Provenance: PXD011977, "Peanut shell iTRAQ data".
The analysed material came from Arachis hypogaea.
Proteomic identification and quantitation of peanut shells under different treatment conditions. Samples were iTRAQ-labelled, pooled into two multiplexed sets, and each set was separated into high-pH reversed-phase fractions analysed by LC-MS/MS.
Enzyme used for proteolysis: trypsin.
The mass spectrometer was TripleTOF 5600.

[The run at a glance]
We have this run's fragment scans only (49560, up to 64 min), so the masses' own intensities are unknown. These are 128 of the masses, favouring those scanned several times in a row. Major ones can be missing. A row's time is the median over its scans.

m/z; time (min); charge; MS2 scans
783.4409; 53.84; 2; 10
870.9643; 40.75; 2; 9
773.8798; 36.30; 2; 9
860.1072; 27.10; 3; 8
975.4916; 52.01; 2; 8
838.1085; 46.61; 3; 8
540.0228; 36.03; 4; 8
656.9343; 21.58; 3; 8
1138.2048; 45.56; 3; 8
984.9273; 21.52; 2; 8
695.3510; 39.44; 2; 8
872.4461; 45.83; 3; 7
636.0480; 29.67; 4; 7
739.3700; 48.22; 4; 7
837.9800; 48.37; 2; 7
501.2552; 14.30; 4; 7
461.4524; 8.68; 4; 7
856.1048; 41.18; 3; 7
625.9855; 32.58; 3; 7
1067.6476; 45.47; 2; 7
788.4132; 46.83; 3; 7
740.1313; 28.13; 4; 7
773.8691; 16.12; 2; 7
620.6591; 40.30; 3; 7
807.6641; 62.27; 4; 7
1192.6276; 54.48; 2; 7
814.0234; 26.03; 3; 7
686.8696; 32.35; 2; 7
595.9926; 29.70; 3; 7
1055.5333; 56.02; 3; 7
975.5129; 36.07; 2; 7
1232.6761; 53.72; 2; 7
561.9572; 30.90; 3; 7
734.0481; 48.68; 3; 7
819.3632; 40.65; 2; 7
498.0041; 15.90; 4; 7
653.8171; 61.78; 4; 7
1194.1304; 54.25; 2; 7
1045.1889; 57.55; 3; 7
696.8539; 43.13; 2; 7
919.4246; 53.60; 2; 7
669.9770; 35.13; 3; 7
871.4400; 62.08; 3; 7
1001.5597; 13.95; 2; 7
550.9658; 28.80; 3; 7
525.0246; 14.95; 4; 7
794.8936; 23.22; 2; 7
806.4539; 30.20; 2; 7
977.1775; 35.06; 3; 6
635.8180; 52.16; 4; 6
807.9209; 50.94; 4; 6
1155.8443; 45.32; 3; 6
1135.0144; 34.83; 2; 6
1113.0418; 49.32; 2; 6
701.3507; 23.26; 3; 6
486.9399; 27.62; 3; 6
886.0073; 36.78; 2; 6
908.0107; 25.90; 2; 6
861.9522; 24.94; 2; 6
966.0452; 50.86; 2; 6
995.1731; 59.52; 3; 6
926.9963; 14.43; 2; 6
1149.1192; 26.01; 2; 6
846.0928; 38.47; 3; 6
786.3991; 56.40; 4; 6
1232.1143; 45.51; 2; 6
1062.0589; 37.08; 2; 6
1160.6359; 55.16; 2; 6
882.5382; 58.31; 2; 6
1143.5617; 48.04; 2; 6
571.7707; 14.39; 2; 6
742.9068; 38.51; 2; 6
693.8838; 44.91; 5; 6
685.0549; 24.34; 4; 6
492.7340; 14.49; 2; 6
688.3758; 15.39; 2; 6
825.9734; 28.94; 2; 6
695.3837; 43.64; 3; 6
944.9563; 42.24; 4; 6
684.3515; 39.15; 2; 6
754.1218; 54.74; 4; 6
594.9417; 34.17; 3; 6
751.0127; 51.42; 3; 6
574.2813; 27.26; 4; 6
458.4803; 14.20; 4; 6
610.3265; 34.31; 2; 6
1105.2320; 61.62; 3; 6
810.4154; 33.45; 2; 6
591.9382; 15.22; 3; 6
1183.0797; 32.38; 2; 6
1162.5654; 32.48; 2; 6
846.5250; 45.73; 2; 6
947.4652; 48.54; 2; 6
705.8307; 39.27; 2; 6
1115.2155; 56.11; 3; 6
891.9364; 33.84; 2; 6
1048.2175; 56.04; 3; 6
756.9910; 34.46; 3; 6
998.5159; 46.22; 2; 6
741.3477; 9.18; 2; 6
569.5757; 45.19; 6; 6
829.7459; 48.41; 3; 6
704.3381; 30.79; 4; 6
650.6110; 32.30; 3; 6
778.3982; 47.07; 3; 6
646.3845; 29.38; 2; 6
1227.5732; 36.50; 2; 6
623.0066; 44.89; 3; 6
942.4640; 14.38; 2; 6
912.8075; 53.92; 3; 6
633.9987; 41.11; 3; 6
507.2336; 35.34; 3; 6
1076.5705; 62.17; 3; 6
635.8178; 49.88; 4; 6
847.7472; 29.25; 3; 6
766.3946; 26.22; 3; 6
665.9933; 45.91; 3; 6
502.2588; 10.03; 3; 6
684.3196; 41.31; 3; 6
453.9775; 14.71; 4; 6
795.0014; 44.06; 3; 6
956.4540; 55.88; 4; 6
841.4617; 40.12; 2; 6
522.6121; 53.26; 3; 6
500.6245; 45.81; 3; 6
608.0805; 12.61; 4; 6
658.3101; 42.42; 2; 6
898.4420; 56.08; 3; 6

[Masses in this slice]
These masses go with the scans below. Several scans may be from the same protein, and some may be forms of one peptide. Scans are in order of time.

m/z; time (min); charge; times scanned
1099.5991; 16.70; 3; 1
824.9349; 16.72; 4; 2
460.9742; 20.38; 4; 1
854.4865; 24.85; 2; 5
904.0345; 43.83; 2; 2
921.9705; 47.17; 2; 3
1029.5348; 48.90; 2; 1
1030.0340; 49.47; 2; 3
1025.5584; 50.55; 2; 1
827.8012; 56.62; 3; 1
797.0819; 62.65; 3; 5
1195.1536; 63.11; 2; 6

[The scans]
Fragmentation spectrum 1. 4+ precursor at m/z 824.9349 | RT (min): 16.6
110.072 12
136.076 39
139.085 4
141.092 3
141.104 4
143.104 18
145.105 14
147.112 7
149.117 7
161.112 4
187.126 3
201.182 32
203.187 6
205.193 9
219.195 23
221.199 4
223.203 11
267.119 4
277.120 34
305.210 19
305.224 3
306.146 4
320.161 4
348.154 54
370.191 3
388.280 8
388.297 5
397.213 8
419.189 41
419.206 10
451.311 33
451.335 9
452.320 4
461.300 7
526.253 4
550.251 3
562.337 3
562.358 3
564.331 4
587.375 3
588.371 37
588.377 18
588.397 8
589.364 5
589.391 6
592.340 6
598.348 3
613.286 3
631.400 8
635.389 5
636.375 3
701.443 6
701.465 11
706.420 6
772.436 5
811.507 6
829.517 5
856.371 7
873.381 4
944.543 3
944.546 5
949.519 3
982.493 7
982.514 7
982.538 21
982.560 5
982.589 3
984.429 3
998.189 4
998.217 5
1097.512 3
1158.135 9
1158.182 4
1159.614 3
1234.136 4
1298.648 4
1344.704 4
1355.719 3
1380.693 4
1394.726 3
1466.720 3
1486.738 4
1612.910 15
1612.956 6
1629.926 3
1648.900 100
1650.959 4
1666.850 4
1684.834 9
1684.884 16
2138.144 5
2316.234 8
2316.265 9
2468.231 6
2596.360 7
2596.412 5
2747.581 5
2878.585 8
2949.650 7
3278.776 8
Match: (+42.01)-AYAAMK(+304.21)PTK(+304.21)PGLEESQDQIHK(+304.21)
Certainty: 0.99
Next best: none in contention
Fragment assignments: {"110.072": "imm. H", "136.076": "imm. Y", "277.120": "b2", "305.210": "whole tag", "306.146": "internal YAA", "320.161": "a3", "348.154": "b3", "397.213": "internal PGLE", "419.189": "b4", "451.311": "y1", "452.320": "y1 iso1", "526.253": "internal PGLEE", "550.251": "b5", "587.375": "internal K(+304.21)PG", "588.377": "y2", "613.286": "internal PGLEES", "631.400": "internal K(+304.21)PT", "635.389": "internal AMK(+304.21)", "701.465": "y3", "706.420": "y13(3+)", "772.436": "y15(3+)", "811.507": "y4-H2O", "829.517": "y4", "944.546": "y5", "949.519": "b20(3+)", "982.538": "b6", "1158.135": "y15(2+)", "1159.614": "y7", "1298.648": "b18(2+)", "1612.956": "b9", "1648.900": "precursor(2+)", "1666.850": "y12-H2O", "1684.884": "y12", "2138.144": "b14", "2468.231": "b17", "2596.360": "b18", "2747.581": "y16", "2878.585": "y17", "2949.650": "y18"}

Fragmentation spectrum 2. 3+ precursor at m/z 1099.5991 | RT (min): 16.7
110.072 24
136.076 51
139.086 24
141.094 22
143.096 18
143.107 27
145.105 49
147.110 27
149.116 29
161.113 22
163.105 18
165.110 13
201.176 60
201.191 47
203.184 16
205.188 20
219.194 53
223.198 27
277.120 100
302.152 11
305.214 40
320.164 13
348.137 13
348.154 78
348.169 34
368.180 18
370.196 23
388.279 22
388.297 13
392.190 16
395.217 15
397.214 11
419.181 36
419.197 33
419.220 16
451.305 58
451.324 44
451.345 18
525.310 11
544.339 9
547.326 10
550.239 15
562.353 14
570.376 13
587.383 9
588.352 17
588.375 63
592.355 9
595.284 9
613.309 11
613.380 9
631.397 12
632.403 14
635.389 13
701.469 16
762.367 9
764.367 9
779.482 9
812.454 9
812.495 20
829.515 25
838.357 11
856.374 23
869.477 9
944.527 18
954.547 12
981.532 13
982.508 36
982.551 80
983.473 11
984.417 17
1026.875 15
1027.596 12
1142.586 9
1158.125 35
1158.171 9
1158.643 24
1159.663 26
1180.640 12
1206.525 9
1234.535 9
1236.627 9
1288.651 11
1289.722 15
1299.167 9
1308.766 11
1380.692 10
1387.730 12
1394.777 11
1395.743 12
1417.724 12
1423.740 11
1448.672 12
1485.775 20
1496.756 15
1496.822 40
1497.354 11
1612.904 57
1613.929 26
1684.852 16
Same neutral mass as scan 1, in a different charge state and at about the same time. The peaks in common include scan 1's b5, b6, y2, y3, y4, y5, y12 and y15(2+).
Match: (+42.01)-AYAAMK(+304.21)PTK(+304.21)PGLEESQDQIHK(+304.21)
Certainty: 0.99
Next best: none in contention
Fragment assignments: {"110.072": "imm. H", "136.076": "imm. Y", "277.120": "b2", "305.214": "whole tag", "320.164": "a3", "348.154": "b3", "397.214": "internal PGLE", "419.197": "b4", "451.324": "y1", "550.239": "b5", "587.383": "internal K(+304.21)PG", "588.375": "y2", "635.389": "internal AMK(+304.21)", "701.469": "y3", "812.495": "y4-NH3", "829.515": "y4", "944.527": "y5", "954.547": "a6", "982.551": "b6", "1142.586": "y7-NH3", "1158.125": "y15(2+)", "1158.643": "y15(2+) iso1", "1159.663": "y7", "1180.640": "b8", "1288.651": "y8", "1289.722": "b18-H2O(2+)", "1417.724": "y9", "1423.740": "b20(2+)", "1612.904": "b9", "1613.929": "b9 iso1", "1684.852": "y12"}

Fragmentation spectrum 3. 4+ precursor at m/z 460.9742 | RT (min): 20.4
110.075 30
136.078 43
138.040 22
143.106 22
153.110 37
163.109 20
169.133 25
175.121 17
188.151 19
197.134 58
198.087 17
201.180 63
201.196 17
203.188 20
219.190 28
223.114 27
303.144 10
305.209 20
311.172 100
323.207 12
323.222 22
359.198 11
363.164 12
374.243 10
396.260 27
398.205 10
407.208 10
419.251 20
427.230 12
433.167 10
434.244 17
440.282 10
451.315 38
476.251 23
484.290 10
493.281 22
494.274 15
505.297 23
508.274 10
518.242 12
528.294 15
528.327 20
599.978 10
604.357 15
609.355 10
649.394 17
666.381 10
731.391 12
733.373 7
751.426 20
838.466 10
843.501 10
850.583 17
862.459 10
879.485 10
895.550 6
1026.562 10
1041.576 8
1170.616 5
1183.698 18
Match: not identified

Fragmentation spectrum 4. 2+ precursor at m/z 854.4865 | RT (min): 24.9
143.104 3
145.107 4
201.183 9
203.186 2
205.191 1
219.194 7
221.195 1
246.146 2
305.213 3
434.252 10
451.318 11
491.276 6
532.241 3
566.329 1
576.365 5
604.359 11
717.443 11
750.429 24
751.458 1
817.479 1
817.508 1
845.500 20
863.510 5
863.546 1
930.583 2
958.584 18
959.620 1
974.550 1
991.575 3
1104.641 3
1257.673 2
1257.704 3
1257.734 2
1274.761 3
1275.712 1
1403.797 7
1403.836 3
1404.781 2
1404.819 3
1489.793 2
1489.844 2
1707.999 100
Match: (+304.21)-EGLLQLPSDK(+304.21)
Certainty: 0.99
Next best: none in contention
Fragment assignments: {"305.213": "whole tag", "434.252": "b1", "451.318": "y1", "491.276": "b2", "576.365": "a3", "604.359": "b3", "717.443": "b4", "750.429": "y4", "817.508": "a5", "845.500": "b5", "863.510": "y5", "930.583": "a6", "958.584": "b6", "974.550": "y6-NH3", "991.575": "y6", "1104.641": "y7", "1257.704": "b9", "1257.734": "y9-NH3", "1274.761": "y9", "1707.999": "precursor"}

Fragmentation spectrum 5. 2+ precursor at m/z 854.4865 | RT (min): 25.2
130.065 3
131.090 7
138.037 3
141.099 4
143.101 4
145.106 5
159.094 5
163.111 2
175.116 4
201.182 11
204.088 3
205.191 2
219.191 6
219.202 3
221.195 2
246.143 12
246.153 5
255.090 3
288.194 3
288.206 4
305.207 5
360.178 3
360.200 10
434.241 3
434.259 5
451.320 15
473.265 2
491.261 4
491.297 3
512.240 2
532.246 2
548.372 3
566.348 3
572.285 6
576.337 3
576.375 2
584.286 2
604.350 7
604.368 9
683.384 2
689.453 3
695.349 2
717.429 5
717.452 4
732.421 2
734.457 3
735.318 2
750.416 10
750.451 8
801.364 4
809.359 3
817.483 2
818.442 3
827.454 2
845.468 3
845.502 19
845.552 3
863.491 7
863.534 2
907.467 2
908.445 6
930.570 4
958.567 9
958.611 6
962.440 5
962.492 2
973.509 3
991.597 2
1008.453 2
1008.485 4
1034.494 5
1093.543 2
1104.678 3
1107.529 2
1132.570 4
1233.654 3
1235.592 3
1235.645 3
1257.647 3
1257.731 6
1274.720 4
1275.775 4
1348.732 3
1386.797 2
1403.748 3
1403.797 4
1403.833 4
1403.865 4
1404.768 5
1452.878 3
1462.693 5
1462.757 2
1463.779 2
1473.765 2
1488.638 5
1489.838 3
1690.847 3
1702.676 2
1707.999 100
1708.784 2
Same precursor as scan 4 and at about the same time. Recurring here: that scan's b3, b4, b5, b6, b9, y1, y4 and y6.
Match: (+304.21)-EGLLQLPSDK(+304.21)
Certainty: 0.99
Next best: none in contention
Fragment assignments: {"434.259": "b1", "451.320": "y1", "473.265": "b2-H2O", "491.261": "b2", "566.348": "y2", "576.375": "a3", "604.368": "b3", "689.453": "a4", "717.452": "b4", "732.421": "y4-H2O", "750.416": "y4", "845.502": "b5", "863.534": "y5", "958.567": "b6", "991.597": "y6", "1104.678": "y7", "1257.731": "b9", "1274.720": "y9", "1707.999": "precursor"}

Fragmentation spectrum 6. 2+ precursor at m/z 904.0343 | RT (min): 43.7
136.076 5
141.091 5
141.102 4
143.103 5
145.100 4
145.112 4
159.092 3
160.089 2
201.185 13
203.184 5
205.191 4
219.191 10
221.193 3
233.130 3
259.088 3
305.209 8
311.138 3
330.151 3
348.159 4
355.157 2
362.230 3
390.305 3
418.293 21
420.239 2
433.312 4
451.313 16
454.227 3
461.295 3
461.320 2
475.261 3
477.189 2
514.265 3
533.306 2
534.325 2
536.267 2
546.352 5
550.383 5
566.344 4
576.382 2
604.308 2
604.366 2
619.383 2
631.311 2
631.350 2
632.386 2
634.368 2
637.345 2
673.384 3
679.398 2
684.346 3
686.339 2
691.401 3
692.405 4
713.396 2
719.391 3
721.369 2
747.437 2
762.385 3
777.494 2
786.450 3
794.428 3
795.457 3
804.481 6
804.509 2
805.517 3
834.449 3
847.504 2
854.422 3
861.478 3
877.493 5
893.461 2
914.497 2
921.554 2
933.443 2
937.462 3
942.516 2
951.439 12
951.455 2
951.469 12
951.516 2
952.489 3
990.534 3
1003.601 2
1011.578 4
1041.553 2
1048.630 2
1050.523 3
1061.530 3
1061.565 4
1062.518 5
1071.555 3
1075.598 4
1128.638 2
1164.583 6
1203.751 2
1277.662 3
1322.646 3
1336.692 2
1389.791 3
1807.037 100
Match: (+304.21)-LWSLVPQEVK(+304.21)
Certainty: 0.99
Next best: none in contention
Fragment assignments: {"159.092": "imm. W", "305.209": "whole tag", "390.305": "a1", "418.293": "b1", "451.313": "y1", "550.383": "y2", "576.382": "a2", "604.366": "b2", "673.384": "b3-H2O", "691.401": "b3", "804.481": "b4", "1003.601": "y6", "1389.791": "y9"}

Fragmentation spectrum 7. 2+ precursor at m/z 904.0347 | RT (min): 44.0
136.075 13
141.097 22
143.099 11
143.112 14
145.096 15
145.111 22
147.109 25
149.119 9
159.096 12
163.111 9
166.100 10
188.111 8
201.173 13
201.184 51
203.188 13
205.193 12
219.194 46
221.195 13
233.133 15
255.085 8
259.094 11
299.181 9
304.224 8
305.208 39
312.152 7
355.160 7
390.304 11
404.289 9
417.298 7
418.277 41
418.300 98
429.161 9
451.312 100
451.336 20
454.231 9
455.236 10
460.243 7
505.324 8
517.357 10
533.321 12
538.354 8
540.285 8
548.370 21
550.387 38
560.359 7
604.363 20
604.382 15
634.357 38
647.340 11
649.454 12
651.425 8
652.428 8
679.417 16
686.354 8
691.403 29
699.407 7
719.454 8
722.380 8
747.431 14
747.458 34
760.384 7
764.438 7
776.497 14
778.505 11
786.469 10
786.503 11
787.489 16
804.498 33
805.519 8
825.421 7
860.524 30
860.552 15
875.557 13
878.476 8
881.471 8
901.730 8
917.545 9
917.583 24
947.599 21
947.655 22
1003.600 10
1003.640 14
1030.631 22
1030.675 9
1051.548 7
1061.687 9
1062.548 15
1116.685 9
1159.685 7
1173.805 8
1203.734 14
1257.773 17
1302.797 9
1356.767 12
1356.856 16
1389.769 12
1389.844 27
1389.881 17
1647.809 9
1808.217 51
Same precursor as scan 6 and at about the same time. Shared peaks include scan 6's b1, b3, b4, y1, y2, y6 and y9.
Match: (+304.21)-LWSLVPQEVK(+304.21)
Certainty: 0.99
Next best: none in contention
Fragment assignments: {"305.208": "whole tag", "355.160": "internal PQE", "390.304": "a1", "418.300": "b1", "451.312": "y1", "454.231": "internal VPQE", "550.387": "y2", "604.382": "b2", "679.417": "y3", "691.403": "b3", "776.497": "a4", "786.469": "b4-H2O", "804.498": "b4", "1003.600": "y6", "1116.685": "y7", "1203.734": "y8", "1356.767": "b9", "1389.769": "y9"}

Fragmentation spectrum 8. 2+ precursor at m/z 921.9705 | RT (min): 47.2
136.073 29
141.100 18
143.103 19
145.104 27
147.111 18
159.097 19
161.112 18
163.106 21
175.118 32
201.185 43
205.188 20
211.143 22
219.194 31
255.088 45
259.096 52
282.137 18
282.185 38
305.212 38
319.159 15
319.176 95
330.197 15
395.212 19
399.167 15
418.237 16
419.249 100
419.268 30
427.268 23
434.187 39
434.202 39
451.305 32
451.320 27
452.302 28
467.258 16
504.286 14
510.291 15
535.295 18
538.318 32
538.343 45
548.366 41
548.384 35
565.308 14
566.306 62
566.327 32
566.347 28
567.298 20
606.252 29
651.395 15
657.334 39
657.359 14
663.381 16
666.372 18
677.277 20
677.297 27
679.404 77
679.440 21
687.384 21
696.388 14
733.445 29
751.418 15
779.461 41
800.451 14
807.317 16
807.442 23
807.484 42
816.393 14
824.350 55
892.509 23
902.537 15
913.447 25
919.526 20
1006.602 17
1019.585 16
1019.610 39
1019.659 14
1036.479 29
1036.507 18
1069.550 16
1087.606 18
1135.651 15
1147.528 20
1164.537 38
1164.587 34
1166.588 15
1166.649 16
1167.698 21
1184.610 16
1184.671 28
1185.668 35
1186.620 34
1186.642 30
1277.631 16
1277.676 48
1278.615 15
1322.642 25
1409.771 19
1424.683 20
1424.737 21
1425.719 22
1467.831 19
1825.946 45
Match: (+304.21)-NFIQLVFAGDDSGR
Certainty: 0.99
Next best: none in contention
Fragment assignments: {"175.118": "y1", "305.212": "whole tag", "319.176": "y3", "419.249": "b1", "434.202": "y4", "538.318": "a2", "566.327": "b2", "606.252": "y6", "651.395": "a3", "677.277": "y7", "679.404": "b3", "779.461": "a4", "807.317": "y8-NH3", "807.484": "b4", "824.350": "y8", "902.537": "b5-H2O", "913.447": "precursor-NH3(2+)", "1019.610": "b6", "1036.507": "y10", "1147.528": "y11-NH3", "1164.587": "y11", "1166.649": "b7", "1277.631": "y12", "1277.676": "b9-NH3", "1278.615": "y12 iso1", "1409.771": "b10", "1424.737": "y13", "1425.719": "y13 iso1"}

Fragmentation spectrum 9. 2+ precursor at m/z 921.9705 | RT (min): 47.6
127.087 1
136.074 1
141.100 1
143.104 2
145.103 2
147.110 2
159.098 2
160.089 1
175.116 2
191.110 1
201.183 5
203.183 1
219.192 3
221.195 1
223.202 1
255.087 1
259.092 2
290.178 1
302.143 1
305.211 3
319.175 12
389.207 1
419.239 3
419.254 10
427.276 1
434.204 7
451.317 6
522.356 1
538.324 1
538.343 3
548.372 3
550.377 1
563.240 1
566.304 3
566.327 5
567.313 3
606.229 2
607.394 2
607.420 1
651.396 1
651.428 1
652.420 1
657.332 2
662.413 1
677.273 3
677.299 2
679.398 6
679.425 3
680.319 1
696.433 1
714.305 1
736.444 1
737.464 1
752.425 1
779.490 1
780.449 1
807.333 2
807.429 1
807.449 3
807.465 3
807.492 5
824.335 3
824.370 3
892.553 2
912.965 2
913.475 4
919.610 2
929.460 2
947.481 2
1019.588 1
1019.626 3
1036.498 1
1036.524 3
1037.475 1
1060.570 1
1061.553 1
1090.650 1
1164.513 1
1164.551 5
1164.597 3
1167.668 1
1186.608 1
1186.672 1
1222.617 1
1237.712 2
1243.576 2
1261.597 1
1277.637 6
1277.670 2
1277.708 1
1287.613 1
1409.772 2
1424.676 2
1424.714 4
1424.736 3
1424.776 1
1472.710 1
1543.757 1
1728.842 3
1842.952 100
Same precursor as scan 8 and at about the same time. The peaks in common include that scan's b10, y1, y3, y4, y7, y10, y12 and y13.
Match: (+304.21)-NFIQLVFAGDDSGR
Certainty: 0.99
Next best: none in contention
Fragment assignments: {"175.116": "y1", "302.143": "y3-NH3", "305.211": "whole tag", "319.175": "y3", "419.254": "b1", "434.204": "y4", "538.324": "a2", "566.327": "b2", "606.229": "y6", "651.428": "a3", "677.273": "y7", "679.398": "b3", "807.333": "y8-NH3", "807.465": "b4", "824.370": "y8", "912.965": "precursor-H2O(2+)", "913.475": "precursor-NH3(2+)", "1019.626": "b6", "1036.498": "y10", "1164.551": "y11", "1237.712": "b8", "1277.637": "y12", "1277.708": "b9-NH3", "1409.772": "b10", "1424.714": "y13", "1842.952": "precursor"}

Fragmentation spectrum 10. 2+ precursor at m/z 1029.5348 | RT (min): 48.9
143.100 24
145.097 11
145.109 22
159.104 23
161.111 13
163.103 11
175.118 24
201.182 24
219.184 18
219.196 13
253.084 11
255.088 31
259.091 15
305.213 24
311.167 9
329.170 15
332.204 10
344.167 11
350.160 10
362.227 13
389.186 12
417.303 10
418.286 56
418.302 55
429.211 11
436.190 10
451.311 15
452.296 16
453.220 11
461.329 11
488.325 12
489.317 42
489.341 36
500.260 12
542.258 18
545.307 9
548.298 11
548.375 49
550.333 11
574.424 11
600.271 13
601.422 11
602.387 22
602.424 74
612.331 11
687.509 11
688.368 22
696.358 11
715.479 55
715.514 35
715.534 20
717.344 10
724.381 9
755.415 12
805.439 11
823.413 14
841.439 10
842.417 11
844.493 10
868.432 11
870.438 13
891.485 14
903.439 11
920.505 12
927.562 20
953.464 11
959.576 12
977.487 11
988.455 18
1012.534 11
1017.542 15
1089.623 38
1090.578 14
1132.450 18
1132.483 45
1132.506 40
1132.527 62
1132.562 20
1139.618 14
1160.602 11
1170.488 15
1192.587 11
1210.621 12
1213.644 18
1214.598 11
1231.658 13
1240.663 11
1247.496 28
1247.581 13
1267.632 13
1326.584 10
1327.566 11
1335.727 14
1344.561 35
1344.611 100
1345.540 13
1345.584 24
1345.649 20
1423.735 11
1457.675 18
Match: (+304.21)-LALLPNGSPSGFFYDR
Certainty: 0.99
Next best: none in contention
Fragment assignments: {"175.118": "y1", "305.213": "whole tag", "418.302": "b1", "436.190": "y3-NH3", "453.220": "y3", "461.329": "a2", "489.341": "b2", "574.424": "a3", "600.271": "y4", "602.424": "b3", "687.509": "a4", "715.514": "b4", "988.455": "y8", "1132.506": "y10", "1326.584": "y12-NH3", "1327.566": "y12-NH3 iso1"}

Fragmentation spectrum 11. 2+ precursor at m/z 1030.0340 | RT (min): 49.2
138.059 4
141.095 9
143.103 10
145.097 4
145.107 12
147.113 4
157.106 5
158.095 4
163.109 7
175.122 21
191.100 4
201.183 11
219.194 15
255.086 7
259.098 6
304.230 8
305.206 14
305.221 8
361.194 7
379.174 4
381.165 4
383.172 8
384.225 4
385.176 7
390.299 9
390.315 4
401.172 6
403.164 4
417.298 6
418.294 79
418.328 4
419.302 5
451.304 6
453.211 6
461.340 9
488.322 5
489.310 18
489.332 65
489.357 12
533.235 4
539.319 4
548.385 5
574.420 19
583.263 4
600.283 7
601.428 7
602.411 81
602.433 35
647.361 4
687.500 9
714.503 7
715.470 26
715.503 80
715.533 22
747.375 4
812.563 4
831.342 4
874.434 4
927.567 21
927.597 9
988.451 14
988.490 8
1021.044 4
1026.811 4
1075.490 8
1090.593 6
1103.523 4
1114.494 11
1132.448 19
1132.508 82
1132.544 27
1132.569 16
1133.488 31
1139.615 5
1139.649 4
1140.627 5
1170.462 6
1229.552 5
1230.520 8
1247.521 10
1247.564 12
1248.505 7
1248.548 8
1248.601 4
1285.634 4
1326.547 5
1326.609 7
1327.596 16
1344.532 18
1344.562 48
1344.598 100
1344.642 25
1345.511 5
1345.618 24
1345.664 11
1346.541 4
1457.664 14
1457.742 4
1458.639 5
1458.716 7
Relative to scan 10, this peptide measures about 1.00 Da heavier. Recurring here: that scan's b2, b3, b4, y1, y3, y4, y8 and y10.
Match: (+304.21)-LALLPN(+0.98)GSPSGFFYDR
Certainty: 0.99
Next best: none in contention
Fragment assignments: {"157.106": "y1-H2O", "158.095": "y1-NH3", "175.122": "y1", "390.299": "a1", "418.294": "b1", "419.302": "b1 iso1", "453.211": "y3", "461.340": "a2", "489.332": "b2", "574.420": "a3", "583.263": "y4-NH3", "600.283": "y4", "602.411": "b3", "687.500": "a4", "715.503": "b4", "747.375": "y5", "812.563": "b5", "927.567": "b6", "988.451": "y8", "1021.044": "precursor-H2O(2+)", "1075.490": "y9", "1114.494": "y10-H2O", "1132.508": "y10", "1229.552": "y11-H2O", "1230.520": "y11-NH3", "1247.521": "y11", "1248.505": "y11 iso1", "1326.547": "y12-H2O", "1327.596": "y12-NH3", "1344.598": "y12", "1345.618": "y12 iso1", "1457.664": "y13"}

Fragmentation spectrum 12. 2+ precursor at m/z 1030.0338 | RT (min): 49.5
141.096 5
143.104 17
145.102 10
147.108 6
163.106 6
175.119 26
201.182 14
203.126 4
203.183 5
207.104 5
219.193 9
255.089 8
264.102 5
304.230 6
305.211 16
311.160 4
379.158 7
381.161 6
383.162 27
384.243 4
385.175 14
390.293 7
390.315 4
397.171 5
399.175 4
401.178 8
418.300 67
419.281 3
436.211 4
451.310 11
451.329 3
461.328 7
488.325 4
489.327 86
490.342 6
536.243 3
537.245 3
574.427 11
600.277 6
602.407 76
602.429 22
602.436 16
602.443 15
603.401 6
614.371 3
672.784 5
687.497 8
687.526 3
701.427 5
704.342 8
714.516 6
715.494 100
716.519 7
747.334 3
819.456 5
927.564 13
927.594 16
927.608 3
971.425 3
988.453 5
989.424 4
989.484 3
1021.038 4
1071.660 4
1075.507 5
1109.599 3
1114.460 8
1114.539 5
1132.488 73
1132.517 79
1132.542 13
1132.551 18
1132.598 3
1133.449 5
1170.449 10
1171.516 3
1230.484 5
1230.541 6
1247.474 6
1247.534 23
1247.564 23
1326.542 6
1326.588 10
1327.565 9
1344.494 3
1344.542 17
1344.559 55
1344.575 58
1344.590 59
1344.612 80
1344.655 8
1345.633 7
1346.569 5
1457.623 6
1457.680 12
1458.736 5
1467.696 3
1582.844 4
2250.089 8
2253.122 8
The same precursor as scan 11 and at about the same time. The peaks in common include scan 11's y1, y4, y8, y9, y10, y11, y12 and y13.
Match: (+304.21)-LALLPN(+0.98)GSPSGFFYDR
Certainty: 0.99
Next best: none in contention
Fragment assignments: {"175.119": "y1", "305.211": "whole tag", "390.293": "a1", "418.300": "b1", "461.328": "a2", "489.327": "b2", "536.243": "internal PSGFF", "574.427": "a3", "600.277": "y4", "602.407": "b3", "672.784": "y12(2+)", "715.494": "b4", "747.334": "y5", "927.594": "b6", "971.425": "y8-NH3", "988.453": "y8", "1021.038": "precursor-H2O(2+)", "1071.660": "b8", "1075.507": "y9", "1114.460": "y10-H2O", "1132.517": "y10", "1230.484": "y11-NH3", "1247.534": "y11", "1326.588": "y12-H2O", "1327.565": "y12-NH3", "1344.590": "y12", "1457.680": "y13"}

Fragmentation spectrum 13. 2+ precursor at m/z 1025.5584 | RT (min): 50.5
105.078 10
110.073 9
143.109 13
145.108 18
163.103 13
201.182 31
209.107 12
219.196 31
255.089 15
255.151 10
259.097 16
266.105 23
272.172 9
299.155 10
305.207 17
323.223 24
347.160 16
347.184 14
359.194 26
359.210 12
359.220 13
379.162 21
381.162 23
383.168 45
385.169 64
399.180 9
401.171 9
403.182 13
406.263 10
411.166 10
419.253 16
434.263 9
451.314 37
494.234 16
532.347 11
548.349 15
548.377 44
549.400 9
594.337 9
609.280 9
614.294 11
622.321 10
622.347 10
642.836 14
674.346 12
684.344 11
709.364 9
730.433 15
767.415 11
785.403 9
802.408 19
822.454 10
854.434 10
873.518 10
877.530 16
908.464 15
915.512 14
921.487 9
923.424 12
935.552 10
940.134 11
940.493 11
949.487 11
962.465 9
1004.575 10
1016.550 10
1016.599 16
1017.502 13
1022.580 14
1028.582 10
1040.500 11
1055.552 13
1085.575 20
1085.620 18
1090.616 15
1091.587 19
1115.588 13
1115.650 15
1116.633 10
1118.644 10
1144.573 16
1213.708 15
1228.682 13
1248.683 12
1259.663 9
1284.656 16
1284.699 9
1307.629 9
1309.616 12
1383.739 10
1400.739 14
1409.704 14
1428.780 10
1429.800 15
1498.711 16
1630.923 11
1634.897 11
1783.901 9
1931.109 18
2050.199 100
Match: (+304.21)-TSESLLSLLQLSDSPR
Certainty: 0.90
Next best: none in contention
Fragment assignments: {"255.151": "y2-NH3", "272.172": "y2", "359.210": "y3", "406.263": "b1", "594.337": "a3", "622.347": "b3", "674.346": "y6", "709.364": "b4", "785.403": "y7-NH3", "802.408": "y7", "822.454": "b5", "915.512": "y8", "935.552": "b6", "1004.575": "b7-H2O", "1016.550": "precursor-H2O(2+)", "1022.580": "b7", "1028.582": "y9", "1115.588": "y10", "1228.682": "y11", "1428.780": "y13", "1429.800": "y13 iso1"}

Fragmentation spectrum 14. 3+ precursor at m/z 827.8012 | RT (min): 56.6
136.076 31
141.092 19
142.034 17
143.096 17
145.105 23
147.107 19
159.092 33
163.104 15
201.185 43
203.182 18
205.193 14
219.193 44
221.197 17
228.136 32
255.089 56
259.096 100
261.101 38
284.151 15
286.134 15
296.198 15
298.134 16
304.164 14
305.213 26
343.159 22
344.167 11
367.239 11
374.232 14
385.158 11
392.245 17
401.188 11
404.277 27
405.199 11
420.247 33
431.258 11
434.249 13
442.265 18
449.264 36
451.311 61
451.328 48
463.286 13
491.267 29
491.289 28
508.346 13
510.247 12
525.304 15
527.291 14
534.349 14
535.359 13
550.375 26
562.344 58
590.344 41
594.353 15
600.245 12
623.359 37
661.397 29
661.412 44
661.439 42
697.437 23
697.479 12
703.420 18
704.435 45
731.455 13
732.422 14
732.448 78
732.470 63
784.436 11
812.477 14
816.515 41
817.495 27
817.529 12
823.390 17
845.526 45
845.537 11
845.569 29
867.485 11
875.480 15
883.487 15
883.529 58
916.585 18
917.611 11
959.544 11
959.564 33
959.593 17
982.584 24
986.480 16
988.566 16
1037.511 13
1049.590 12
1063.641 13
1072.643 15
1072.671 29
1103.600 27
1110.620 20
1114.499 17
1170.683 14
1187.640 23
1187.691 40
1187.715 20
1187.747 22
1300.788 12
Match: (+304.21)-SGLVALNLDIAQVADFVK(+304.21)
Certainty: 0.99
Next best: none in contention
Fragment assignments: {"286.134": "internal VAD", "305.213": "whole tag", "343.159": "internal NLD", "344.167": "internal NLD iso1", "392.245": "b1", "431.258": "b2-H2O", "442.265": "y5(2+)", "449.264": "b2", "451.311": "y1", "534.349": "a3", "550.375": "y2", "562.344": "b3", "661.412": "b4", "697.437": "y3", "732.448": "b5", "812.477": "y4", "845.537": "b6", "875.480": "y13(2+)", "883.529": "y5", "959.593": "b7", "982.584": "y6", "1072.671": "b8", "1110.620": "y7", "1170.683": "b9-NH3", "1187.691": "b9", "1300.788": "b10"}

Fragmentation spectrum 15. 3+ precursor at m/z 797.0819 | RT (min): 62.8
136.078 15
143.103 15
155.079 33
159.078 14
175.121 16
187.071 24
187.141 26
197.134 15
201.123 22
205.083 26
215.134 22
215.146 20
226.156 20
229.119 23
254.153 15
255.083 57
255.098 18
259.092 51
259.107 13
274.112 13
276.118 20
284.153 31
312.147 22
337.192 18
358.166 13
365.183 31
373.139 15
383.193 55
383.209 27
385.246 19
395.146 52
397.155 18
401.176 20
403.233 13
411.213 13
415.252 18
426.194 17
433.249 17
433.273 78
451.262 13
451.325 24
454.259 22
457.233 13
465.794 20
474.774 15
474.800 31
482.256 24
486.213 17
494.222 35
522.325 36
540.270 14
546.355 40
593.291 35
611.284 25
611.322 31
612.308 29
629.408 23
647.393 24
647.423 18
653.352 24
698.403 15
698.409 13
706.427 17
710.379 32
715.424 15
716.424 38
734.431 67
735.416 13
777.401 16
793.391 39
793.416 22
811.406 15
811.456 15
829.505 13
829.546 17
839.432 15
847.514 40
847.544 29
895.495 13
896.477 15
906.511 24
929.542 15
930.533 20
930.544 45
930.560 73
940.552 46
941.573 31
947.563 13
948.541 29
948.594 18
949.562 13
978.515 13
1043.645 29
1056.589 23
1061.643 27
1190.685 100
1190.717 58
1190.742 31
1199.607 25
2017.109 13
Match: (+304.21)-QITSITIEPGVEVEVTIADA
Certainty: 0.99
Next best: none in contention
Fragment assignments: {"187.071": "y2-H2O", "205.083": "y2", "254.153": "internal PGV", "276.118": "y3", "383.193": "internal EPGV", "385.246": "internal VTIA", "415.252": "internal ITSI", "433.273": "b1", "457.233": "internal VEVE", "482.256": "internal PGVEV", "546.355": "b2", "647.393": "b3", "706.427": "a4", "716.424": "b4-H2O", "734.431": "b4", "829.505": "b5-H2O", "847.514": "b5", "930.560": "b6-H2O", "948.541": "b6", "1043.645": "b7-H2O", "1061.643": "b7", "1190.685": "b8", "1199.607": "y12"}

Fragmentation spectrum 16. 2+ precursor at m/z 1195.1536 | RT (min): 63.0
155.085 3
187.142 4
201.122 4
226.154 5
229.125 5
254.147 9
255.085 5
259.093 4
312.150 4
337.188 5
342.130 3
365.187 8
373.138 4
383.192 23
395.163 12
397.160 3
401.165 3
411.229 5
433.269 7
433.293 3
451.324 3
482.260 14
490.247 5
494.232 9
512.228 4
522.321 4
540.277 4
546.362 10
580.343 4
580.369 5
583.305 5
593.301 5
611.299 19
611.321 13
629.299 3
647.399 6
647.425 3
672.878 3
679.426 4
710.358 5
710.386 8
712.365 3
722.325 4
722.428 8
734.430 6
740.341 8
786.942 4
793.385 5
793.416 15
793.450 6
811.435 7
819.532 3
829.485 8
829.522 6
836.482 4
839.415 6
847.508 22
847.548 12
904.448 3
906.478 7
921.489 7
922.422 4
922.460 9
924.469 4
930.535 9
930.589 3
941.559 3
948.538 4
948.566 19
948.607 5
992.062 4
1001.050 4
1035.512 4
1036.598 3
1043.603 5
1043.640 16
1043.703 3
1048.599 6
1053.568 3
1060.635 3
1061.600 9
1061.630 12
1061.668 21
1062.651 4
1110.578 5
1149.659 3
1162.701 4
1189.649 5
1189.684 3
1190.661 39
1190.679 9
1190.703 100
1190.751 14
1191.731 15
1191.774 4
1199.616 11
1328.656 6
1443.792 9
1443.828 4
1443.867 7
The same neutral mass as scan 15, at another charge and at about the same time. Recurring here: that scan's b1, b2, b3, b4, b5, b8 and y12.
Match: (+304.21)-QITSITIEPGVEVEVTIADA
Certainty: 0.99
Next best: none in contention
Fragment assignments: {"254.147": "internal PGV", "383.192": "internal EPGV", "433.269": "b1", "482.260": "internal PGVEV", "490.247": "y5", "546.362": "b2", "611.299": "internal PGVEVE", "647.399": "b3", "734.430": "b4", "819.532": "a5", "829.522": "b5-H2O", "847.508": "b5", "930.535": "b6-H2O", "948.566": "b6", "1043.640": "b7-H2O", "1061.668": "b7", "1162.701": "a8", "1190.703": "b8", "1199.616": "y12", "1328.656": "y13", "1443.828": "b11"}

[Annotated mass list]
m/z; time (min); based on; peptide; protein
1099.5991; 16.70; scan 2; (+42.01)-AYAAMK(+304.21)PTK(+304.21)PGLEESQDQIHK(+304.21); a variant or close relative of Small ribosomal subunit protein uS10 domain-containing protein (A0A445EG00)
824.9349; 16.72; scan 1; (+42.01)-AYAAMK(+304.21)PTK(+304.21)PGLEESQDQIHK(+304.21); a variant or close relative of Small ribosomal subunit protein uS10 domain-containing protein (A0A445EG00)
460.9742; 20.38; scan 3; not assigned; -
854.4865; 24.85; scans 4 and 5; (+304.21)-EGLLQLPSDK(+304.21); APX
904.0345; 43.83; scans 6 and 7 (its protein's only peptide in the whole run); (+304.21)-LWSLVPQEVK(+304.21); Large ribosomal subunit protein uL15/eL18 domain-containing protein (A0A444ZVH7) (rests on one peptide)
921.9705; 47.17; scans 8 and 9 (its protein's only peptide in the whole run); (+304.21)-NFIQLVFAGDDSGR; Strictosidine synthase conserved region domain-containing protein (A0A445A659) (rests on one peptide)
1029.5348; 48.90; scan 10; (+304.21)-LALLPNGSPSGFFYDR; (+)-neomenthol dehydrogenase (A0A445EH43)
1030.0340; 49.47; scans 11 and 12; (+304.21)-LALLPN(+0.98)GSPSGFFYDR; (+)-neomenthol dehydrogenase (A0A445EH43)
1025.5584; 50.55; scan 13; (+304.21)-TSESLLSLLQLSDSPR; (+)-neomenthol dehydrogenase (A0A445EH43)
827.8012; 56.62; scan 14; (+304.21)-SGLVALNLDIAQVADFVK(+304.21); a variant or close relative of ATP citrate synthase (A0A445D8E6)
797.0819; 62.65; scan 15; (+304.21)-QITSITIEPGVEVEVTIADA; Small ribosomal subunit protein uS10 domain-containing protein (A0A445EG00)
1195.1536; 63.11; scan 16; (+304.21)-QITSITIEPGVEVEVTIADA; Small ribosomal subunit protein uS10 domain-containing protein (A0A445EG00)

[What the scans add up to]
- Scans 1, 2, 15 and 16: 2 peptides of Small ribosomal subunit protein uS10 domain-containing protein (Ahy_A02g009160, A0A445EG00) or of its close relatives.
- Scans 10, 11, 12 and 13: 2 peptides of (+)-neomenthol dehydrogenase (Ahy_A02g009446, A0A445EH43). These scans cover residues 388-403 and 519-534 of its 540 residues.